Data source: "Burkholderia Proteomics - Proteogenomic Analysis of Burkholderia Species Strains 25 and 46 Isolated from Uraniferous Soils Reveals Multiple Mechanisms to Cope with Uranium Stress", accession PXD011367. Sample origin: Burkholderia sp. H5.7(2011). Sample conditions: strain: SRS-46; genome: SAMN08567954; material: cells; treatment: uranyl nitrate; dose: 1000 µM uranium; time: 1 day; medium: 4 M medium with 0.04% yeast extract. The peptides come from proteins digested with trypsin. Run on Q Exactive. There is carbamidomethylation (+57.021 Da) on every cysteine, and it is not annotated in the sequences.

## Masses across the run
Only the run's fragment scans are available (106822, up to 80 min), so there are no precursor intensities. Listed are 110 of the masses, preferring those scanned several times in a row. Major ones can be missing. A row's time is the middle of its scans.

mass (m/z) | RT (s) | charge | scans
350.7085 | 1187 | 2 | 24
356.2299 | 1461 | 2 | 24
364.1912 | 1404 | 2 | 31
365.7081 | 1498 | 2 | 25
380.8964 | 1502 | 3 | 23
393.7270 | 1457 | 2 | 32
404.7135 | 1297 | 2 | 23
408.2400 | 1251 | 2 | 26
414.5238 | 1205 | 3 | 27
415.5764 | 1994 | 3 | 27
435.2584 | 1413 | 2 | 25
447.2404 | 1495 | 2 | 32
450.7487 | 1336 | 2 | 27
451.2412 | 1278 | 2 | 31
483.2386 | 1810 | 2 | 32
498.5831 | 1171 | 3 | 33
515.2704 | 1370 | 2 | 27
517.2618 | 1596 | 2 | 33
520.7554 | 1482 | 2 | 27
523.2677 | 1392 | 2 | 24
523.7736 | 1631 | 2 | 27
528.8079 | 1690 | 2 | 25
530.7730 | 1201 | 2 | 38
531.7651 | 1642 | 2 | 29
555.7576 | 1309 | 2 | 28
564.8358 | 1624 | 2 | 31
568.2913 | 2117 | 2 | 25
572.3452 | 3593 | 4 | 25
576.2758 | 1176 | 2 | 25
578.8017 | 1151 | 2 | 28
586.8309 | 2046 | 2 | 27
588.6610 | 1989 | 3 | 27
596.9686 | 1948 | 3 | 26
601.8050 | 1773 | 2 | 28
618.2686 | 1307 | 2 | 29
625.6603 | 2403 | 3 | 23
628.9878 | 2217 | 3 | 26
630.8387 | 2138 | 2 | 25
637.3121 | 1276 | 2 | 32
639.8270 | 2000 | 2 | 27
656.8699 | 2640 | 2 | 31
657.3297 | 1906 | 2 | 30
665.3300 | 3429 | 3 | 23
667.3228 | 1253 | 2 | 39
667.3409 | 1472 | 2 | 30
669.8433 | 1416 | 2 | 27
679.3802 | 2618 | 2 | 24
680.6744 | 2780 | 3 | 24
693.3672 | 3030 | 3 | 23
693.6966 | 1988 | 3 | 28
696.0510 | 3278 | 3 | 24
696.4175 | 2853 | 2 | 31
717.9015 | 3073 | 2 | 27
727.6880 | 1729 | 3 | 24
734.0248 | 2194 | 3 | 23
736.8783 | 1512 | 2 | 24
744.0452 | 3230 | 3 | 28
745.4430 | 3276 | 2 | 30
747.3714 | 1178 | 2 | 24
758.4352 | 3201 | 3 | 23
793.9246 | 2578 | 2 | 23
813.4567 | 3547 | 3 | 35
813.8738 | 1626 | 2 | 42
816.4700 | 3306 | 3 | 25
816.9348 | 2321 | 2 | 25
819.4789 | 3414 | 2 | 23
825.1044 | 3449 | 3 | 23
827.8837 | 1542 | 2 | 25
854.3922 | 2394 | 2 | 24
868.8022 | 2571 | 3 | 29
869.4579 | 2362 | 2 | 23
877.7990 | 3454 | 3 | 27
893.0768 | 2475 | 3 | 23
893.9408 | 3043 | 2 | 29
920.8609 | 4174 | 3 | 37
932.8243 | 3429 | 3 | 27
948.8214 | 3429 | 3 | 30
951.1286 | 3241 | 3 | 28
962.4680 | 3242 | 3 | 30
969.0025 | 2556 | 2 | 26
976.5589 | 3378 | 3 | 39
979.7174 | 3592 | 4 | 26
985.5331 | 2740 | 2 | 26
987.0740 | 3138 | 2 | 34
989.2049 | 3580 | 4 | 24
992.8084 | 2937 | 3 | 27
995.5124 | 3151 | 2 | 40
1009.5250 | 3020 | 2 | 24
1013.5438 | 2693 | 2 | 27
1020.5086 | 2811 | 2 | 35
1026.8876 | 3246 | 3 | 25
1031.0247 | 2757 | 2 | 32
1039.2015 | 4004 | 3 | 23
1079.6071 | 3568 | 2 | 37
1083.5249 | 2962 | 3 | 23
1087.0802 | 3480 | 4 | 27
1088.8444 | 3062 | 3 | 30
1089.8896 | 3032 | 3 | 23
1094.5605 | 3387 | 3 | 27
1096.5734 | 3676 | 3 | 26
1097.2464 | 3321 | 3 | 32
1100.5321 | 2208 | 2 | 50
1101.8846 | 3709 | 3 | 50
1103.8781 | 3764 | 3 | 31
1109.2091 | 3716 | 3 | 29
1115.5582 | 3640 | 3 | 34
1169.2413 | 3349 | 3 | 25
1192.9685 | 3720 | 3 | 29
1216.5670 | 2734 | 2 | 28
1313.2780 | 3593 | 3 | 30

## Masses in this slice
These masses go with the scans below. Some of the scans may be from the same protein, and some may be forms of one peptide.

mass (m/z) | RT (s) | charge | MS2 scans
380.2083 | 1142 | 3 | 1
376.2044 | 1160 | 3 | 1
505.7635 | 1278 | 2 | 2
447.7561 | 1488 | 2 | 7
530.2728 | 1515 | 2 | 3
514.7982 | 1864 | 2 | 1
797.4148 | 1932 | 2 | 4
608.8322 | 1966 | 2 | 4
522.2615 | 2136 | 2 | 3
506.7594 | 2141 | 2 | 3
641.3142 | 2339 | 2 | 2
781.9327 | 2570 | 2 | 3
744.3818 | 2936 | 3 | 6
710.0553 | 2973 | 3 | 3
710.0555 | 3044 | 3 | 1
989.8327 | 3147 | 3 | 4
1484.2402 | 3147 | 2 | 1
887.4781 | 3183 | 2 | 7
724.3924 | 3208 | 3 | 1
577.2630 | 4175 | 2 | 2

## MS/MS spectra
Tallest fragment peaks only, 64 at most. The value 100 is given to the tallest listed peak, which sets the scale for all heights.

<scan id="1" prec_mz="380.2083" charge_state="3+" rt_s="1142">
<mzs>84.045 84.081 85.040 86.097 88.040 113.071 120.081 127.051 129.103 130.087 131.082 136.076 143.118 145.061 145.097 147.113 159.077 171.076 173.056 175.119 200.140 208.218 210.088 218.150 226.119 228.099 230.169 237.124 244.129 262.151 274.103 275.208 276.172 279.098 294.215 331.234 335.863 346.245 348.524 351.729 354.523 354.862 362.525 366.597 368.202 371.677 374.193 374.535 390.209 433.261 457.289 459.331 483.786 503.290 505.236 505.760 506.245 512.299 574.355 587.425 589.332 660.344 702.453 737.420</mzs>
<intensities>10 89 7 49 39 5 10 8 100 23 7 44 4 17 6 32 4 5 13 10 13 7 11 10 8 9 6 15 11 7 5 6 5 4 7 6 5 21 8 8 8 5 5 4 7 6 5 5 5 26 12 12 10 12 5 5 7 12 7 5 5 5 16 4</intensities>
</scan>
Best match: DGTYDKIAKK
Estimated confidence: very high, 99%
From: ABC transporter substrate-binding protein (WI38_20025, A0A117WJM3, Burkholderia ubonensis)
Assignments:
y1 +K 147.11
y2 +K 275.21
y3 +A 346.25
y4 +I 459.33
y4(2+) 230.17
y5 +K 587.43
y5(2+) 294.22
y6 +D 702.45
y6(2+) 351.73
y7(2+) +Y 433.26
y8(2+) +T 483.79
y9(2+) +G 512.30
b2 +DG 173.06
b3 +T 274.10
y1-H2O 129.10
y1-NH3 130.09
y9-H2O(2+) 503.29
a1 88.04
a2 145.06
precursor-NH3(3+) 374.54
int(GT-CO) 131.08
int(GT) 159.08
int(AK) 200.14
int(DK) 244.13
int(YD) 279.10
K-NH3 immonium 84.08
L/I immonium 86.10
Y immonium 136.08

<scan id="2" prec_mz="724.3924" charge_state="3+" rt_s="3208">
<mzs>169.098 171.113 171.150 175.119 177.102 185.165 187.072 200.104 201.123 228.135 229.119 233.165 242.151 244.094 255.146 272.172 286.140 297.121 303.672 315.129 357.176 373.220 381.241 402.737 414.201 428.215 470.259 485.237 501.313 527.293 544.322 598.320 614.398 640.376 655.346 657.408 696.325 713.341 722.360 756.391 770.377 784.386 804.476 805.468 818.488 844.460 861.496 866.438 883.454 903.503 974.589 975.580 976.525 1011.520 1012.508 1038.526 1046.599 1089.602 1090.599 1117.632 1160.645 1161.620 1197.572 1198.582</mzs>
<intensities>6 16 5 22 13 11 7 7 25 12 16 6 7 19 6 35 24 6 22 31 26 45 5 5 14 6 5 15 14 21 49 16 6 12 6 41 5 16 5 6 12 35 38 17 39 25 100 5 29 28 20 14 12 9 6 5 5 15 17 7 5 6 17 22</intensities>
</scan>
Best match: LDGALQDAVQADIGFLK[Carbamyl]TPR
Estimated confidence: high, 90%
From: ABC transporter substrate-binding protein (WI38_20025, A0A117WJM3, Burkholderia ubonensis)
Assignments:
y1 +R 175.12
y2 +P 272.17
y3 +T 373.22
y4 +K[Carbamyl] 544.32
y5 +L 657.41
y6 +F 804.48
y6(2+) 402.74
y7 +G 861.50
y8 +I 974.59
y9 +D 1089.60
y10 +A 1160.65
b2 +LD 229.12
b3 +G 286.14
b4 +A 357.18
b5 +L 470.26
b6 +Q 598.32
b7 +D 713.34
b8 +A 784.39
b9 +V 883.45
b10 +Q 1011.52
b12 +AD 1197.57
y2-NH3 255.15
y4-NH3 527.29
y5-NH3 640.38
y7-NH3 844.46
b7-NH3 696.33
b9-NH3 866.44
a2 201.12
a8 756.39
int(AV) 171.11
int(DA) 187.07
int(QA) 200.10
int(VQ) 228.14
int(LQ) 242.15
int(QD) 244.09
int(QDA) 315.13
int(QDAV) 414.20
int(ALQD) 428.22
y9+i 1090.60
b12+i 1198.58

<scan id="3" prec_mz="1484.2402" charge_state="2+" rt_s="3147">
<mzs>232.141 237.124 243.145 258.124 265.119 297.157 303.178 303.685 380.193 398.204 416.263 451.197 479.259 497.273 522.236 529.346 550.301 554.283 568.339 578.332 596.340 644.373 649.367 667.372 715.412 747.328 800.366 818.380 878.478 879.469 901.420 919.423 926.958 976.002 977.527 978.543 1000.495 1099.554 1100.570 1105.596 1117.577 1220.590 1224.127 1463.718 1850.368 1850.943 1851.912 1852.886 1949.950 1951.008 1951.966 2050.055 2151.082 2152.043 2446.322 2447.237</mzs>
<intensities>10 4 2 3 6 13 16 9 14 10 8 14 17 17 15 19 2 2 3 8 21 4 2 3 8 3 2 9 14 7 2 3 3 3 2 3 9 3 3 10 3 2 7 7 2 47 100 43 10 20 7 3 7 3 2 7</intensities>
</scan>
Best match: TYWAPAGATVVPYQNQDQVYADLIAGR
Estimated confidence: very high, 99%
From: ABC transporter substrate-binding protein (WI38_20025, A0A117WJM3, Burkholderia ubonensis)
Assignments:
y2 +GR 232.14
y3 +A 303.18
y4 +I 416.26
y5 +L 529.35
y6 +D 644.37
y7 +A 715.41
y8 +Y 878.48
y10 +QV 1105.60
y17 1949.95
b2 +TY 265.12
b3 +W 451.20
b4 +A 522.24
b8 818.38
b9 +T 919.42
b11 +VV 1117.58
b8-H2O 800.37
b9-H2O 901.42
b10-H2O 1000.50
b11-H2O 1099.55
a2 237.12
int(APAG) 297.16
int(PAGAT) 398.20
int(PAGATV) 497.27

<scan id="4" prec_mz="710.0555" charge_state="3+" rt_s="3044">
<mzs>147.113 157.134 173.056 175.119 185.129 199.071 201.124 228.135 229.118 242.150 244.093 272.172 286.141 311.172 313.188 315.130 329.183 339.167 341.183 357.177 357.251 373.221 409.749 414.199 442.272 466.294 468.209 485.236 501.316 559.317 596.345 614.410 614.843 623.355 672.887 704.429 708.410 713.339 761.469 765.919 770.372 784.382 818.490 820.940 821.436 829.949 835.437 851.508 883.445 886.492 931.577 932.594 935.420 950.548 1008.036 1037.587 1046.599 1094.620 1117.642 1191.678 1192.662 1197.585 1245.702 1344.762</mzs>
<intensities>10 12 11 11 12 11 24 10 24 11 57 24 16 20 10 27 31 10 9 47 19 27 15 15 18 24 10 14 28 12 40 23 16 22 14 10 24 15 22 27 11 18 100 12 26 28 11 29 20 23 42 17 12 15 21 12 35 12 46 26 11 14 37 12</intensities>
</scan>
Against scan 2, the neutral mass is about 43.01 Da lighter. Shared peaks include that scan's b4, b7, b8, b9, b12, y1, y2 and y3. Moved by the same mass: scan 2's y4 to 501.32, y5 to 614.41, y6 to 761.47, y7 to 818.49, y8 to 931.58.
Best match: LDGALQDAVQADIGFLKTPR
Estimated confidence: very high, 99%
From: ABC transporter substrate-binding protein (WI38_20025, A0A117WJM3, Burkholderia ubonensis)
Assignments:
y1 +R 175.12
y2 +P 272.17
y3 +T 373.22
y4 +K 501.32
y5 +L 614.41
y6 +F 761.47
y7 +G 818.49
y7(2+) 409.75
y8 +I 931.58
y8(2+) 466.29
y9 +D 1046.60
y10 +A 1117.64
y10(2+) 559.32
y11 +Q 1245.70
y11(2+) 623.36
y12 +V 1344.76
y12(2+) 672.89
y13(2+) +A 708.41
y14(2+) +D 765.92
y15(2+) +Q 829.95
y16(2+) +L 886.49
y19(2+) +DGA 1008.04
b2 +LD 229.12
b3 +G 286.14
b4 +A 357.18
b7 +LQD 713.34
b8 +A 784.38
b9 +V 883.45
b12 +QAD 1197.59
y11-NH3(2+) 614.84
y15-H2O(2+) 820.94
y15-NH3(2+) 821.44
b4-H2O 339.17
a2 201.12
a4 329.18
int(AL-CO) 157.13
int(DG) 173.06
int(AL) 185.13
int(VQ) 228.14
int(LQ) 242.15
int(QD) 244.09
int(ALQ) 313.19
int(QDA) 315.13
int(QDAV) 414.20

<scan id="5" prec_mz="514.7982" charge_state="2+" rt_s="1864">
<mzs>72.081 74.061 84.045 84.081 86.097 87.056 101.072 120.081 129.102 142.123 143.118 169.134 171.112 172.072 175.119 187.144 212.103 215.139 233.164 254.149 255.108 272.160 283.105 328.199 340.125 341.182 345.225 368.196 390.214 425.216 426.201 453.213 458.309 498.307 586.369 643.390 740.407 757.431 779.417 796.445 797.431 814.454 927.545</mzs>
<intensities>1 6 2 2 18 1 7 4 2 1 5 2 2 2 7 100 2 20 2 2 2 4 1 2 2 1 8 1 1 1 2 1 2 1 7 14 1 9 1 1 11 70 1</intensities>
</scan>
Best match: TLGNGAGIGLR
Estimated confidence: very high, 99%
From: ABC transporter substrate-binding protein (WI38_20025, A0A117WJM3, Burkholderia ubonensis)
Assignments:
y1 +R 175.12
y3 +GL 345.23
y4 +I 458.31
y6 +AG 586.37
y7 +G 643.39
y8 +N 757.43
y9 +G 814.45
y10 +L 927.55
b2 +TL 215.14
b3 +G 272.16
y3-NH3 328.20
y5-NH3 498.31
y8-NH3 740.41
y9-NH3 797.43
b3-H2O 254.15
b4-H2O 368.20
b5-H2O 425.22
b5-NH3 426.20
a1 74.06
a2 187.14
int(LG-CO) 143.12
int(LG) 171.11
int(GN) 172.07
L/I immonium 86.10
N immonium 87.06

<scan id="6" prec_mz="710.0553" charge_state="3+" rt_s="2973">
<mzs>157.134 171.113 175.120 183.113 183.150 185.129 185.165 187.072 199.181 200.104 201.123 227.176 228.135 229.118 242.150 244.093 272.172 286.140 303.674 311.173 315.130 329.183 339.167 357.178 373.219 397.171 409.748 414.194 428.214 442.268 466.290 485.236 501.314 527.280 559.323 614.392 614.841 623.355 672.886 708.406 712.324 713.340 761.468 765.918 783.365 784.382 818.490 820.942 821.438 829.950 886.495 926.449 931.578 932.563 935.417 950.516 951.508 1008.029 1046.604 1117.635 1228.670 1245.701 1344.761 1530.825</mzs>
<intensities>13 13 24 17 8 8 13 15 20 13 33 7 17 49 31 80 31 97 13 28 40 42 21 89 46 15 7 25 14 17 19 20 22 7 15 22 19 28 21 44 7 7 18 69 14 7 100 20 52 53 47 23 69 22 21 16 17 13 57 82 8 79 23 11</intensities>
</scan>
The same precursor as scan 4. The peaks in common include scan 4's y11(2+), y12, y12(2+), y13(2+), y14(2+), y15(2+), y16(2+) and y19(2+).
Best match: LDGALQDAVQADIGFLKTPR
Estimated confidence: very high, 99%
From: ABC transporter substrate-binding protein (WI38_20025, A0A117WJM3, Burkholderia ubonensis)
Assignments:
y1 +R 175.12
y2 +P 272.17
y3 +T 373.22
y4 +K 501.31
y5 +L 614.39
y6 +F 761.47
y7 +G 818.49
y7(2+) 409.75
y8 +I 931.58
y8(2+) 466.29
y9 +D 1046.60
y10 +A 1117.64
y10(2+) 559.32
y11 +Q 1245.70
y11(2+) 623.36
y12 +V 1344.76
y12(2+) 672.89
y13(2+) +A 708.41
y14 +D 1530.83
y14(2+) 765.92
y15(2+) +Q 829.95
y16(2+) +L 886.50
y18(2+) +GA 950.52
y19(2+) +D 1008.03
b2 +LD 229.12
b3 +G 286.14
b4 +A 357.18
b7 +LQD 713.34
b8 +A 784.38
y11-NH3 1228.67
y11-NH3(2+) 614.84
y15-H2O(2+) 820.94
y15-NH3(2+) 821.44
b4-H2O 339.17
a2 201.12
a4 329.18
int(AL-CO) 157.13
int(AV) 171.11
int(AL) 185.13
int(DA) 187.07
int(QA) 200.10
int(VQ) 228.14
int(LQ) 242.15
int(QD) 244.09
int(QDA) 315.13
int(ALQD) 428.21

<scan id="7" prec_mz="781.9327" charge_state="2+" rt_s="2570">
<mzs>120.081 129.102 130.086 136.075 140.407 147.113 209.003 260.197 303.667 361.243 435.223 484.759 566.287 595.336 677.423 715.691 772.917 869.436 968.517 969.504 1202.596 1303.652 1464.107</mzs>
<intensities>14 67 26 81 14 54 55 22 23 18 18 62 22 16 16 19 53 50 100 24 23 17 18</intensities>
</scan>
Best match: not identified

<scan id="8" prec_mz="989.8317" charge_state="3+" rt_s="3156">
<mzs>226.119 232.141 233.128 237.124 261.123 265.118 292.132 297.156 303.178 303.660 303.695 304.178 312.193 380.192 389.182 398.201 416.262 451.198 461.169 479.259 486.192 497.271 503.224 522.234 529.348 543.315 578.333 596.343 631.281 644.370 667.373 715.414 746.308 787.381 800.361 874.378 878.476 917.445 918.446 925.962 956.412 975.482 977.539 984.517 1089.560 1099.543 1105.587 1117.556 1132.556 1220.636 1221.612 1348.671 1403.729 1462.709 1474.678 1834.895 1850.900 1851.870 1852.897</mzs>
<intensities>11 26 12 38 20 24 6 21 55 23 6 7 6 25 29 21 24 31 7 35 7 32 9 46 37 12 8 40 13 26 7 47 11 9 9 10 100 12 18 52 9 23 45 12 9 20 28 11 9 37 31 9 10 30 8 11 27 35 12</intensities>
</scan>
Same neutral mass as scan 3, at another charge and at about the same time. Shared peaks include scan 3's y2, y3, y4, y5, y6, y7, y8 and y10.
Best match: TYWAPAGATVVPYQNQDQVYADLIAGR
Estimated confidence: very high, 99%
From: ABC transporter substrate-binding protein (WI38_20025, A0A117WJM3, Burkholderia ubonensis)
Assignments:
y2 +GR 232.14
y3 +A 303.18
y4 +I 416.26
y5 +L 529.35
y6 +D 644.37
y7 +A 715.41
y8 +Y 878.48
y9 +V 977.54
y10 +Q 1105.59
y11 +D 1220.64
y12 +Q 1348.67
y13 +N 1462.71
y16 +PYQ 1850.90
y16(2+) 925.96
y17(2+) +V 975.48
b2 +TY 265.12
b3 +W 451.20
b4 +A 522.23
b11 1117.56
y14-NH3(2+) 787.38
y16-NH3(2+) 917.45
b8-H2O 800.36
b11-H2O 1099.54
a2 237.12
int(PAG) 226.12
int(PY-CO) 233.13
int(PY) 261.12
int(YQ) 292.13
int(APAG) 297.16
int(PYQ) 389.18
int(PAGAT) 398.20
int(QNQD) 486.19
int(PAGATV) 497.27
int(PYQN) 503.22
int(PYQNQ) 631.28
int(PYQNQD) 746.31

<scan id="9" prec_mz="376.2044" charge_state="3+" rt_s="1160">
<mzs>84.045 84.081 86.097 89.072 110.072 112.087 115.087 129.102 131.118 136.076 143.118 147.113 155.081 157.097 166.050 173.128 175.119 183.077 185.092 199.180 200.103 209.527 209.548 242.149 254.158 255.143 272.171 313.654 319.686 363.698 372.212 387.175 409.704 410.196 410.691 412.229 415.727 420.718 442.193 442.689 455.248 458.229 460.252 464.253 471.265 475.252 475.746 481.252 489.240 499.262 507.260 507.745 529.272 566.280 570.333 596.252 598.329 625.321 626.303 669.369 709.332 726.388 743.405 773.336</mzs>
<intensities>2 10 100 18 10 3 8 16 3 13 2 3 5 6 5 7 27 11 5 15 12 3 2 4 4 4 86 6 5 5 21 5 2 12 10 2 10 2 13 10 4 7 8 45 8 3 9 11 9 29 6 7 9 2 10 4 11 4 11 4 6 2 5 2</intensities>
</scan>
Best match: AQLERDAAPR
Estimated confidence: low, 55%
From: Uncharacterized protein (WJ68_11310, A0ABD4E4M4, Burkholderia ubonensis), if the peptide is right
Assignments:
y1 +R 175.12
y2 +P 272.17
y5 +DAA 529.27
y8(2+) +LER 464.25
b2 +AQ 200.10
b5 +LER 598.33
y2-NH3 255.14
y8-H2O(2+) 455.25
b2-NH3 183.08
a5 570.33
int(QL) 242.15
E-H2O immonium 84.05
L/I immonium 86.10
R-NH3 immonium 112.09

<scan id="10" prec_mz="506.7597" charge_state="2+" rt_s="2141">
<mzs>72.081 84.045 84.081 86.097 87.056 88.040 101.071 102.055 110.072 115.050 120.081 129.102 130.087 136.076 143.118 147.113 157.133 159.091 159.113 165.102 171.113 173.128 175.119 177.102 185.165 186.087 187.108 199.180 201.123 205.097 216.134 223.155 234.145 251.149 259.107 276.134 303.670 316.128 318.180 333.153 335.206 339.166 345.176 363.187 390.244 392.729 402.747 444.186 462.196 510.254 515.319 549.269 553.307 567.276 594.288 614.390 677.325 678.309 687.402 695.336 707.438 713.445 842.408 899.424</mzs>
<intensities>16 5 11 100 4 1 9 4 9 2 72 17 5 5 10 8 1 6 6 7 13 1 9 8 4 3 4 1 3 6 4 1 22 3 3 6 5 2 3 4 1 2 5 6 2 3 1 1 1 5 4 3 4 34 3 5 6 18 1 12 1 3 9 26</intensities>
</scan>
Best match: LGFQGFESK
Estimated confidence: very high, 99%
From: Sporulation domain-containing protein (NCTC10661_04216, A0AAE8NGR4, Burkholderia cepacia)
Assignments:
y1 +K 147.11
y2 +S 234.15
y3 +E 363.19
y4 +F 510.25
y5 +G 567.28
y6 +Q 695.34
y7 +F 842.41
y8 +G 899.42
b2 +LG 171.11
b3 +F 318.18
y1-H2O 129.10
y1-NH3 130.09
y2-H2O 216.13
y3-H2O 345.18
y5-H2O 549.27
y6-H2O 677.33
y6-NH3 678.31
y6-H2O(2+) 339.17
a2 143.12
int(GF-CO) 177.10
int(QG) 186.09
int(GF) 205.10
int(FQ) 276.13
int(GFQ) 333.15
int(QGFE) 462.20
E-H2O immonium 84.05
K-NH3 immonium 84.08
L/I immonium 86.10
Q immonium 101.07
E immonium 102.06
F immonium 120.08

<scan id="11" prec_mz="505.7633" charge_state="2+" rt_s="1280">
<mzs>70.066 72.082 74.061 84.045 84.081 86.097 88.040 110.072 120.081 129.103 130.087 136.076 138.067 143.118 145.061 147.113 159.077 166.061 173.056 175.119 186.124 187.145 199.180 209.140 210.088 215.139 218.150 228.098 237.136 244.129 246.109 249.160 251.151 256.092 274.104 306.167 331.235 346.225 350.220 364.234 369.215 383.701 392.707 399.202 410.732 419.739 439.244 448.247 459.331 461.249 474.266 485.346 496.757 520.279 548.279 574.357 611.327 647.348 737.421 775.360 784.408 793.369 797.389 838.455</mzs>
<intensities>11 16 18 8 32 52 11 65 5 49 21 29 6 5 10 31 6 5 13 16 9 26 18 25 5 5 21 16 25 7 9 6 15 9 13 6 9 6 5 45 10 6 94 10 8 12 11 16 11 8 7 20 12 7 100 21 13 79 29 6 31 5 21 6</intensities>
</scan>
Relative to scan 1, the neutral mass is about 128.09 Da lighter. Shared peaks include scan 1's b2, b3 and y1. Moved by the same mass, divided by the ion's charge: that scan's y3 to 218.15 (y2 here), y4 to 331.24 (y3 here), y5 to 459.33 (y4 here), y6 to 574.36 (y5 here), y7(2+) to 369.22 (y6(2+) here).
Best match: DGTYDKIAK
Estimated confidence: very high, 99%
From: ABC transporter substrate-binding protein (WI38_20025, A0A117WJM3, Burkholderia ubonensis)
Assignments:
y1 +K 147.11
y2 +A 218.15
y3 +I 331.24
y4 +K 459.33
y5 +D 574.36
y6 +Y 737.42
y6(2+) 369.22
y7(2+) +T 419.74
y8(2+) +G 448.25
b2 +DG 173.06
b3 +T 274.10
b7 793.37
y1-H2O 129.10
y1-NH3 130.09
y7-H2O(2+) 410.73
y8-H2O(2+) 439.24
b3-H2O 256.09
b7-H2O 775.36
a1 88.04
a2 145.06
a3 246.11
precursor-H2O(2+) 496.76
int(YDKI) 520.28
T immonium 74.06
K-NH3 immonium 84.08
L/I immonium 86.10
Y immonium 136.08

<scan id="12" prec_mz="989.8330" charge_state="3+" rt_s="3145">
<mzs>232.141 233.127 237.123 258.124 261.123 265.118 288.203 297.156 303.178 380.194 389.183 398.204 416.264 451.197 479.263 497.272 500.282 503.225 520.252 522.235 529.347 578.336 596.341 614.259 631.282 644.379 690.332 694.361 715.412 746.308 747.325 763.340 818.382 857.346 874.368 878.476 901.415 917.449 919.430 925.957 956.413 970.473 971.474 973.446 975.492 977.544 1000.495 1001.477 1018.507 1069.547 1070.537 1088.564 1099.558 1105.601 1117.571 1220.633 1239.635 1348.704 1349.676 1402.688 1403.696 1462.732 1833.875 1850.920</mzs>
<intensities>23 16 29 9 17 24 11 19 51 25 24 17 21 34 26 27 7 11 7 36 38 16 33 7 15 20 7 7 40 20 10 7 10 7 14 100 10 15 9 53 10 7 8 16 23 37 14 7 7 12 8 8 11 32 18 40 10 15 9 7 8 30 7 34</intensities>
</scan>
Same precursor as scan 8 and at about the same time. Recurring here: scan 8's y8, y9, y10, y11, y13, y16, y16(2+) and y17(2+).
Best match: TYWAPAGATVVPYQNQDQVYADLIAGR
Estimated confidence: very high, 99%
From: ABC transporter substrate-binding protein (WI38_20025, A0A117WJM3, Burkholderia ubonensis)
Assignments:
y2 +GR 232.14
y3 +A 303.18
y4 +I 416.26
y5 +L 529.35
y6 +D 644.38
y7 +A 715.41
y8 +Y 878.48
y9 +V 977.54
y10 +Q 1105.60
y11 +D 1220.63
y12 +Q 1348.70
y13 +N 1462.73
y16 +PYQ 1850.92
y16(2+) 925.96
y17(2+) +V 975.49
b2 +TY 265.12
b3 +W 451.20
b4 +A 522.24
b6 +PA 690.33
b8 +GA 818.38
b9 +T 919.43
b10 +V 1018.51
b11 +V 1117.57
y10-NH3 1088.56
y16-NH3 1833.88
y16-NH3(2+) 917.45
b9-H2O 901.42
b10-H2O 1000.50
b11-H2O 1099.56
a2 237.12
int(PY-CO) 233.13
int(WA) 258.12
int(PY) 261.12
int(APAG) 297.16
int(PYQ) 389.18
int(PAGAT) 398.20
int(PAGATV) 497.27
int(PYQN) 503.23
int(PYQNQ) 631.28
int(PYQNQD) 746.31
Probably co-isolated: EAFDLYGIVFEGHPDLR [z=2] - y2 288.20, y4 500.28, y6 694.36, y8 970.47, y9 1069.55

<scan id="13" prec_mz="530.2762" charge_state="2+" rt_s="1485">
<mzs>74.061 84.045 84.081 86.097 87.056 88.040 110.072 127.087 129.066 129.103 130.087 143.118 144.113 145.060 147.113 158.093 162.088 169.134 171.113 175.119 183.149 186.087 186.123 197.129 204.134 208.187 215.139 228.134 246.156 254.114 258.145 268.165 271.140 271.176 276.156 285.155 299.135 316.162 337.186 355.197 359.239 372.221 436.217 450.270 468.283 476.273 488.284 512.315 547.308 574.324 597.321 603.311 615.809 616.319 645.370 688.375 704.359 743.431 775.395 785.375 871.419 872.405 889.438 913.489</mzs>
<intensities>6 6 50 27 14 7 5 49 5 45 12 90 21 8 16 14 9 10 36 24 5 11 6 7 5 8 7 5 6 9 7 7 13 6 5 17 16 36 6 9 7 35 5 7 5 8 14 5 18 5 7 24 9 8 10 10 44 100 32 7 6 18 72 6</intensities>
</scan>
Best match: AVNATDEIAR
Estimated confidence: very high, 99%
From: GntR family transcriptional regulator (WJ35_14365, A0A1B4LG47, Burkholderia ubonensis)
Assignments:
y1 +R 175.12
y2 +A 246.16
y3 +I 359.24
y4 +E 488.28
y5 +D 603.31
y6 +T 704.36
y7 +A 775.40
y8 +N 889.44
b2 +AV 171.11
b3 +N 285.16
y1-NH3 158.09
y8-NH3 872.41
y8-H2O(2+) 436.22
a2 143.12
T immonium 74.06
E-H2O immonium 84.05
L/I immonium 86.10
N immonium 87.06
D immonium 88.04

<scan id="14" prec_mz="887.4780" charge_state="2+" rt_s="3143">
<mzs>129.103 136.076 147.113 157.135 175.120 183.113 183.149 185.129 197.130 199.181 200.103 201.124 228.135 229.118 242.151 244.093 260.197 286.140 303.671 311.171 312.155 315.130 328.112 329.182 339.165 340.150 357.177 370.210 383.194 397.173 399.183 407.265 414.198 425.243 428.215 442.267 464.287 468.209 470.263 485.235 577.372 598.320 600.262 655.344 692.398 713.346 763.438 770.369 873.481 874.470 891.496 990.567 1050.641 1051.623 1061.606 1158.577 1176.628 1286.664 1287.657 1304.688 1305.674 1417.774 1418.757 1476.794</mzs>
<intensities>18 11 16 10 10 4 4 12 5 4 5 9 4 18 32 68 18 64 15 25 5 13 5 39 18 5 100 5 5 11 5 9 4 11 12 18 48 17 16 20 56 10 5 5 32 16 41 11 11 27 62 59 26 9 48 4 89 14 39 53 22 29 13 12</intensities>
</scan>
Relative to scan 6, the neutral mass is about 354.20 Da lighter. The peaks in common include scan 6's b2, b3, b4 and b7. Shifted by that mass: that scan's y4 to 147.11 (y1 here), y5 to 260.20 (y2 here), y6 to 407.27 (y3 here), y7 to 464.29 (y4 here), y8 to 577.37 (y5 here).
Best match: LDGALQDAVQADIGFLK
Estimated confidence: very high, 99%
From: ABC transporter substrate-binding protein (WI38_20025, A0A117WJM3, Burkholderia ubonensis)
Assignments:
y1 +K 147.11
y2 +L 260.20
y3 +F 407.27
y4 +G 464.29
y5 +I 577.37
y6 +D 692.40
y7 +A 763.44
y8 +Q 891.50
y9 +V 990.57
y10 +A 1061.61
y11 +D 1176.63
y12 +Q 1304.69
y13 +L 1417.77
b2 +LD 229.12
b3 +G 286.14
b4 +A 357.18
b5 +L 470.26
b6 +Q 598.32
b7 +D 713.35
y1-H2O 129.10
y8-H2O 873.48
y8-NH3 874.47
y12-NH3 1287.66
b4-H2O 339.17
a2 201.12
a4 329.18
a5 442.27
int(AL-CO) 157.14
int(AL) 185.13
int(QA) 200.10
int(VQ) 228.14
int(LQ) 242.15
int(QD) 244.09
int(QDA) 315.13
int(GALQ) 370.21
int(QDAV) 414.20
int(ALQD) 428.22

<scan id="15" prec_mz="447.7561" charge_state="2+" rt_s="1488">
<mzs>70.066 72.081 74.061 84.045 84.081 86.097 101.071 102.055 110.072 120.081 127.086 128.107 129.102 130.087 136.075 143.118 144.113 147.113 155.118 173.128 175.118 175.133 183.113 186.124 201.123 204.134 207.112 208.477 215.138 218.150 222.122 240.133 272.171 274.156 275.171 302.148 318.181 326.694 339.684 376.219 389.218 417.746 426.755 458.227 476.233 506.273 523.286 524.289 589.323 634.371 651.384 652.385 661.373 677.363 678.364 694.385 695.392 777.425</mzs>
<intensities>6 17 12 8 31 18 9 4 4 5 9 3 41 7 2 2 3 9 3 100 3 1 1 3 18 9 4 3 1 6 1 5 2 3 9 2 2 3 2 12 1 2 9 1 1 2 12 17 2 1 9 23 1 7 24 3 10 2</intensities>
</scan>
Best match: no peptide assigned

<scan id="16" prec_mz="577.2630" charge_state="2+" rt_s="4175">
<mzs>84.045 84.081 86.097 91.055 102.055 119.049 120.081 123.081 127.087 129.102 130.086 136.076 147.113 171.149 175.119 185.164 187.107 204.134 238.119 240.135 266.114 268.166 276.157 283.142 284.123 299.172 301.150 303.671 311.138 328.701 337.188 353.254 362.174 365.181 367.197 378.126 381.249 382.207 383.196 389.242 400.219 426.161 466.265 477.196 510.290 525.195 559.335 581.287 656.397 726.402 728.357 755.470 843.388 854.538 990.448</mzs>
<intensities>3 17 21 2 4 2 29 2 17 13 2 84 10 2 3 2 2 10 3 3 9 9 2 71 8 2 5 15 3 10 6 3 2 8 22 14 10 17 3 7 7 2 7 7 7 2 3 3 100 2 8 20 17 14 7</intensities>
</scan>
Best match: YFDFDVYGK
Estimated confidence: very high, 99%
From: ABC transporter substrate-binding protein (WI38_20025, A0A117WJM3, Burkholderia ubonensis)
Assignments:
y1 +K 147.11
y2 +G 204.13
y3 +Y 367.20
y4 +V 466.27
y5 +D 581.29
y6 +F 728.36
y7 +D 843.39
y8 +F 990.45
b2 +YF 311.14
b3 +D 426.16
y1-H2O 129.10
y1-NH3 130.09
y2-NH3 187.11
a2 283.14
int(DFD) 378.13
int(DFDV) 477.20
int(FDFD) 525.20
K-NH3 immonium 84.08
F immonium 120.08
Y immonium 136.08

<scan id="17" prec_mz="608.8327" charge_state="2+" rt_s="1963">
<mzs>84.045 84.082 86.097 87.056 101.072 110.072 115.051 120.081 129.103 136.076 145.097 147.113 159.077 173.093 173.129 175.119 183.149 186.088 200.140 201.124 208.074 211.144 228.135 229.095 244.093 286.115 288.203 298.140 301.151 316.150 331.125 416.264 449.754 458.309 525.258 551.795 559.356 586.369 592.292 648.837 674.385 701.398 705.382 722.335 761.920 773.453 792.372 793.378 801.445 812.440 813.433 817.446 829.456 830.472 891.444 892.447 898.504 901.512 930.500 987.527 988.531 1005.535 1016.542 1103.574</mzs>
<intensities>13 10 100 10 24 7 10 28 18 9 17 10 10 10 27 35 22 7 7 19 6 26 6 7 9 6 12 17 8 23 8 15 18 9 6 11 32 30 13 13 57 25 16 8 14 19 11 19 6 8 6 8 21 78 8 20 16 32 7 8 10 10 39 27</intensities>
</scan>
Best match: LSDAGVDTAVIR
Estimated confidence: very high, 99%
From: Sporulation domain-containing protein (NCTC10661_04216, A0AAE8NGR4, Burkholderia cepacia)
Assignments:
y1 +R 175.12
y2 +I 288.20
y4 +AV 458.31
y5 +T 559.36
y6 +D 674.39
y7 +V 773.45
y8 +G 830.47
y9 +A 901.51
y10 +D 1016.54
y11 +S 1103.57
b2 +LS 201.12
b3 +D 316.15
b3-H2O 298.14
a2 173.13
int(TA-CO) 145.10
int(TA) 173.09
int(AGV) 228.14
int(DAG) 244.09
int(SDAG) 331.13
L/I immonium 86.10

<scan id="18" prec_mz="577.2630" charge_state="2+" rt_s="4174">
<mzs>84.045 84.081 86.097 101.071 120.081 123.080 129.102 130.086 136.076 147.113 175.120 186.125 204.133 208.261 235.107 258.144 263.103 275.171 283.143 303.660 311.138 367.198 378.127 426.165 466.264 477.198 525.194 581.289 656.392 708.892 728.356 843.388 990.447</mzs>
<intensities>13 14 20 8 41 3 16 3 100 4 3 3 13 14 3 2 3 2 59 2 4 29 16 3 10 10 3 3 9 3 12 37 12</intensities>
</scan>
The same precursor as scan 16 and at about the same time. Shared peaks include that scan's y1, y2, y3, y4, y5, y6, y7 and y8.
Best match: YFDFDVYGK
Estimated confidence: very high, 99%
From: ABC transporter substrate-binding protein (WI38_20025, A0A117WJM3, Burkholderia ubonensis)
Assignments:
y1 +K 147.11
y2 +G 204.13
y3 +Y 367.20
y4 +V 466.26
y5 +D 581.29
y6 +F 728.36
y7 +D 843.39
y8 +F 990.45
b2 +YF 311.14
b3 +D 426.17
y1-H2O 129.10
y1-NH3 130.09
y2-H2O 186.13
a2 283.14
int(FD-CO) 235.11
int(FD) 263.10
int(DFD) 378.13
int(DFDV) 477.20
int(FDFD) 525.19
K-NH3 immonium 84.08
F immonium 120.08
Y immonium 136.08

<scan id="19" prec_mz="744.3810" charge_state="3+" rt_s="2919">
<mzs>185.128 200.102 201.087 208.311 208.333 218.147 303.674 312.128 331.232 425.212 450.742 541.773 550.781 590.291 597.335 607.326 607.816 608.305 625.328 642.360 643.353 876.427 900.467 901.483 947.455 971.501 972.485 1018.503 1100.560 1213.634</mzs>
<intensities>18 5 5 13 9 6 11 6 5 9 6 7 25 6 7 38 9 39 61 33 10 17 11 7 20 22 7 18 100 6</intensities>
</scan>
Best match: no confident match

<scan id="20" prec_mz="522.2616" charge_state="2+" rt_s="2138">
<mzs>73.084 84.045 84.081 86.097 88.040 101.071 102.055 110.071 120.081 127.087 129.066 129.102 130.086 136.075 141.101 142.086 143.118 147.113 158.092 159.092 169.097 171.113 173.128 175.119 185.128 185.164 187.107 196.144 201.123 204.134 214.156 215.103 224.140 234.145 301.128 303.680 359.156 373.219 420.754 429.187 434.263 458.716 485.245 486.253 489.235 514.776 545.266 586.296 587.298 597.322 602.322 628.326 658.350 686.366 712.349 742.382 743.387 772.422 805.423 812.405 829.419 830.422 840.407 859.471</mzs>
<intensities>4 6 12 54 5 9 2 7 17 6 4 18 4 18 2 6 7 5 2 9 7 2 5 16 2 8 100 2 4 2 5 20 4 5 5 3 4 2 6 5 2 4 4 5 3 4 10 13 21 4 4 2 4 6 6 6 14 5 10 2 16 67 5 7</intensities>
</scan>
Best match: DVSGVTYFR
Estimated confidence: very high, 99%
From: Sporulation domain-containing protein (NCTC10661_04216, A0AAE8NGR4, Burkholderia cepacia)
Assignments:
y1 +R 175.12
y3 +YF 485.25
y4 +T 586.30
y6 +GV 742.38
y7 +S 829.42
b2 +DV 215.10
b4 +SG 359.16
y1-NH3 158.09
a1 88.04
a2 187.11
F immonium 120.08
Y immonium 136.08

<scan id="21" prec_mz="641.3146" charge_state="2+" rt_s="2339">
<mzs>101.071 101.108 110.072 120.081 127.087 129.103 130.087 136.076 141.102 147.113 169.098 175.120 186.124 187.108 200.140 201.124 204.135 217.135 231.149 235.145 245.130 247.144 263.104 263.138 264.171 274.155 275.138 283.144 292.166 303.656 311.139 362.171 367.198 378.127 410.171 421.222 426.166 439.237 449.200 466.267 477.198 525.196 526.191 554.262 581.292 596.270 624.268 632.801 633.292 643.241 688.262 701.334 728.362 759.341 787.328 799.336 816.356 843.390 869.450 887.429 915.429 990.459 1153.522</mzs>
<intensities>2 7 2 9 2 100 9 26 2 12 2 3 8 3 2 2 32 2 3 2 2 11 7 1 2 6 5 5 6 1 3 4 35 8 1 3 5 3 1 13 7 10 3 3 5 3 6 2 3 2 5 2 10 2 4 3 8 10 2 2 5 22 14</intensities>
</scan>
Against scan 16, this peptide measures about 128.10 Da heavier. Shared peaks include that scan's y1, y2, y3, y4, y5, y6, y7 and y8. Shifted by that mass: that scan's b2 to 439.24 (b3 here), b3 to 554.26 (b4 here).
Best match: KYFDFDVYGK
Estimated confidence: very high, 99%
From: ABC transporter substrate-binding protein (WI38_20025, A0A117WJM3, Burkholderia ubonensis)
Assignments:
y1 +K 147.11
y2 +G 204.14
y3 +Y 367.20
y4 +V 466.27
y5 +D 581.29
y6 +F 728.36
y7 +D 843.39
y8 +F 990.46
y9 +Y 1153.52
b2 +KY 292.17
b3 +F 439.24
b4 +D 554.26
b5 +F 701.33
b6 +D 816.36
b7 +V 915.43
y1-H2O 129.10
y1-NH3 130.09
y2-H2O 186.12
y2-NH3 187.11
b2-H2O 274.16
b2-NH3 275.14
b3-H2O 421.22
b6-NH3 799.34
a1 101.11
a2 264.17
a7 887.43
precursor-NH3(2+) 632.80
int(VY-CO) 235.15
int(FD) 263.10
int(VY) 263.14
int(YF-CO) 283.14
int(YF) 311.14
int(FDV) 362.17
int(FDF) 410.17
int(YFD) 426.17
int(DFDV) 477.20
int(FDFD) 525.20
F immonium 120.08
Y immonium 136.08

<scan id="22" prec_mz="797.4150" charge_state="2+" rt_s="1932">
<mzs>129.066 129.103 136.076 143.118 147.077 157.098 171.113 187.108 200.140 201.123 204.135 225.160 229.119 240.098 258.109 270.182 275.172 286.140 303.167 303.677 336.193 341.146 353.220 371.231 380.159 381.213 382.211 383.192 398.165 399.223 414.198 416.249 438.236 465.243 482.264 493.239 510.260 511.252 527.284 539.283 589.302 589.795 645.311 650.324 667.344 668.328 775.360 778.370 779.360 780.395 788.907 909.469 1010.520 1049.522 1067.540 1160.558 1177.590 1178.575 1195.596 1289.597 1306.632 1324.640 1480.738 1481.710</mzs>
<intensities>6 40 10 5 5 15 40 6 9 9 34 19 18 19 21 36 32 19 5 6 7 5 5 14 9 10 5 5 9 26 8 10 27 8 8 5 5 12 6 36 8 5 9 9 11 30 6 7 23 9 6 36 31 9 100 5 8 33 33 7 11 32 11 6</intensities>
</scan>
Best match: no reliable match

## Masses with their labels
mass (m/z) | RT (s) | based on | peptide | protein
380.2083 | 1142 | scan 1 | DGTYDKIAKK | ABC transporter substrate-binding protein (A0A117WJM3)
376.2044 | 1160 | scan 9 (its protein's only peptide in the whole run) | AQLERDAAPR (uncertain) | Uncharacterized protein (A0ABD4E4M4), if the peptide is right (rests on one peptide)
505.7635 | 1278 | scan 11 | DGTYDKIAK | ABC transporter substrate-binding protein (A0A117WJM3)
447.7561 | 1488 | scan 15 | unassigned | -
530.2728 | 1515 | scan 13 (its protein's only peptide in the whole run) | AVNATDEIAR | GntR family transcriptional regulator (A0A1B4LG47) (rests on one peptide)
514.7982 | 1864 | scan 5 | TLGNGAGIGLR | ABC transporter substrate-binding protein (A0A117WJM3)
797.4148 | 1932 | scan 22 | unassigned | -
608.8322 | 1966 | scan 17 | LSDAGVDTAVIR | Sporulation domain-containing protein (A0AAE8NGR4)
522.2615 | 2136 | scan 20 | DVSGVTYFR | Sporulation domain-containing protein (A0AAE8NGR4)
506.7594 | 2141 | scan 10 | LGFQGFESK | Sporulation domain-containing protein (A0AAE8NGR4)
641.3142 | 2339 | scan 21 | KYFDFDVYGK | ABC transporter substrate-binding protein (A0A117WJM3)
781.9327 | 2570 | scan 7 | unassigned | -
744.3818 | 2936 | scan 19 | unassigned | -
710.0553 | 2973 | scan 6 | LDGALQDAVQADIGFLKTPR | ABC transporter substrate-binding protein (A0A117WJM3)
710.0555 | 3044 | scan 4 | LDGALQDAVQADIGFLKTPR | ABC transporter substrate-binding protein (A0A117WJM3)
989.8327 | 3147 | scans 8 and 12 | TYWAPAGATVVPYQNQDQVYADLIAGR | ABC transporter substrate-binding protein (A0A117WJM3)
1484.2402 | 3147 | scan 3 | TYWAPAGATVVPYQNQDQVYADLIAGR | ABC transporter substrate-binding protein (A0A117WJM3)
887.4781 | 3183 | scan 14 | LDGALQDAVQADIGFLK | ABC transporter substrate-binding protein (A0A117WJM3)
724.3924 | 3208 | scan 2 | LDGALQDAVQADIGFLK[Carbamyl]TPR | ABC transporter substrate-binding protein (A0A117WJM3)
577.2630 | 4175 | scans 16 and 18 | YFDFDVYGK | ABC transporter substrate-binding protein (A0A117WJM3)

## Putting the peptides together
- Scans 1, 2, 3, 4, 5, 6, 8, 11, 12, 14, 16, 18 and 21: 8 peptides of ABC transporter substrate-binding protein (WI38_20025, A0A117WJM3, Burkholderia ubonensis). These scans cover residues 150-196, 212-222 and 242-260 of its 260 residues.
- Scans 10, 17 and 20: 3 peptides of Sporulation domain-containing protein (NCTC10661_04216, A0AAE8NGR4, Burkholderia cepacia). These scans cover residues 250-258, 263-271 and 290-301 of its 305 residues.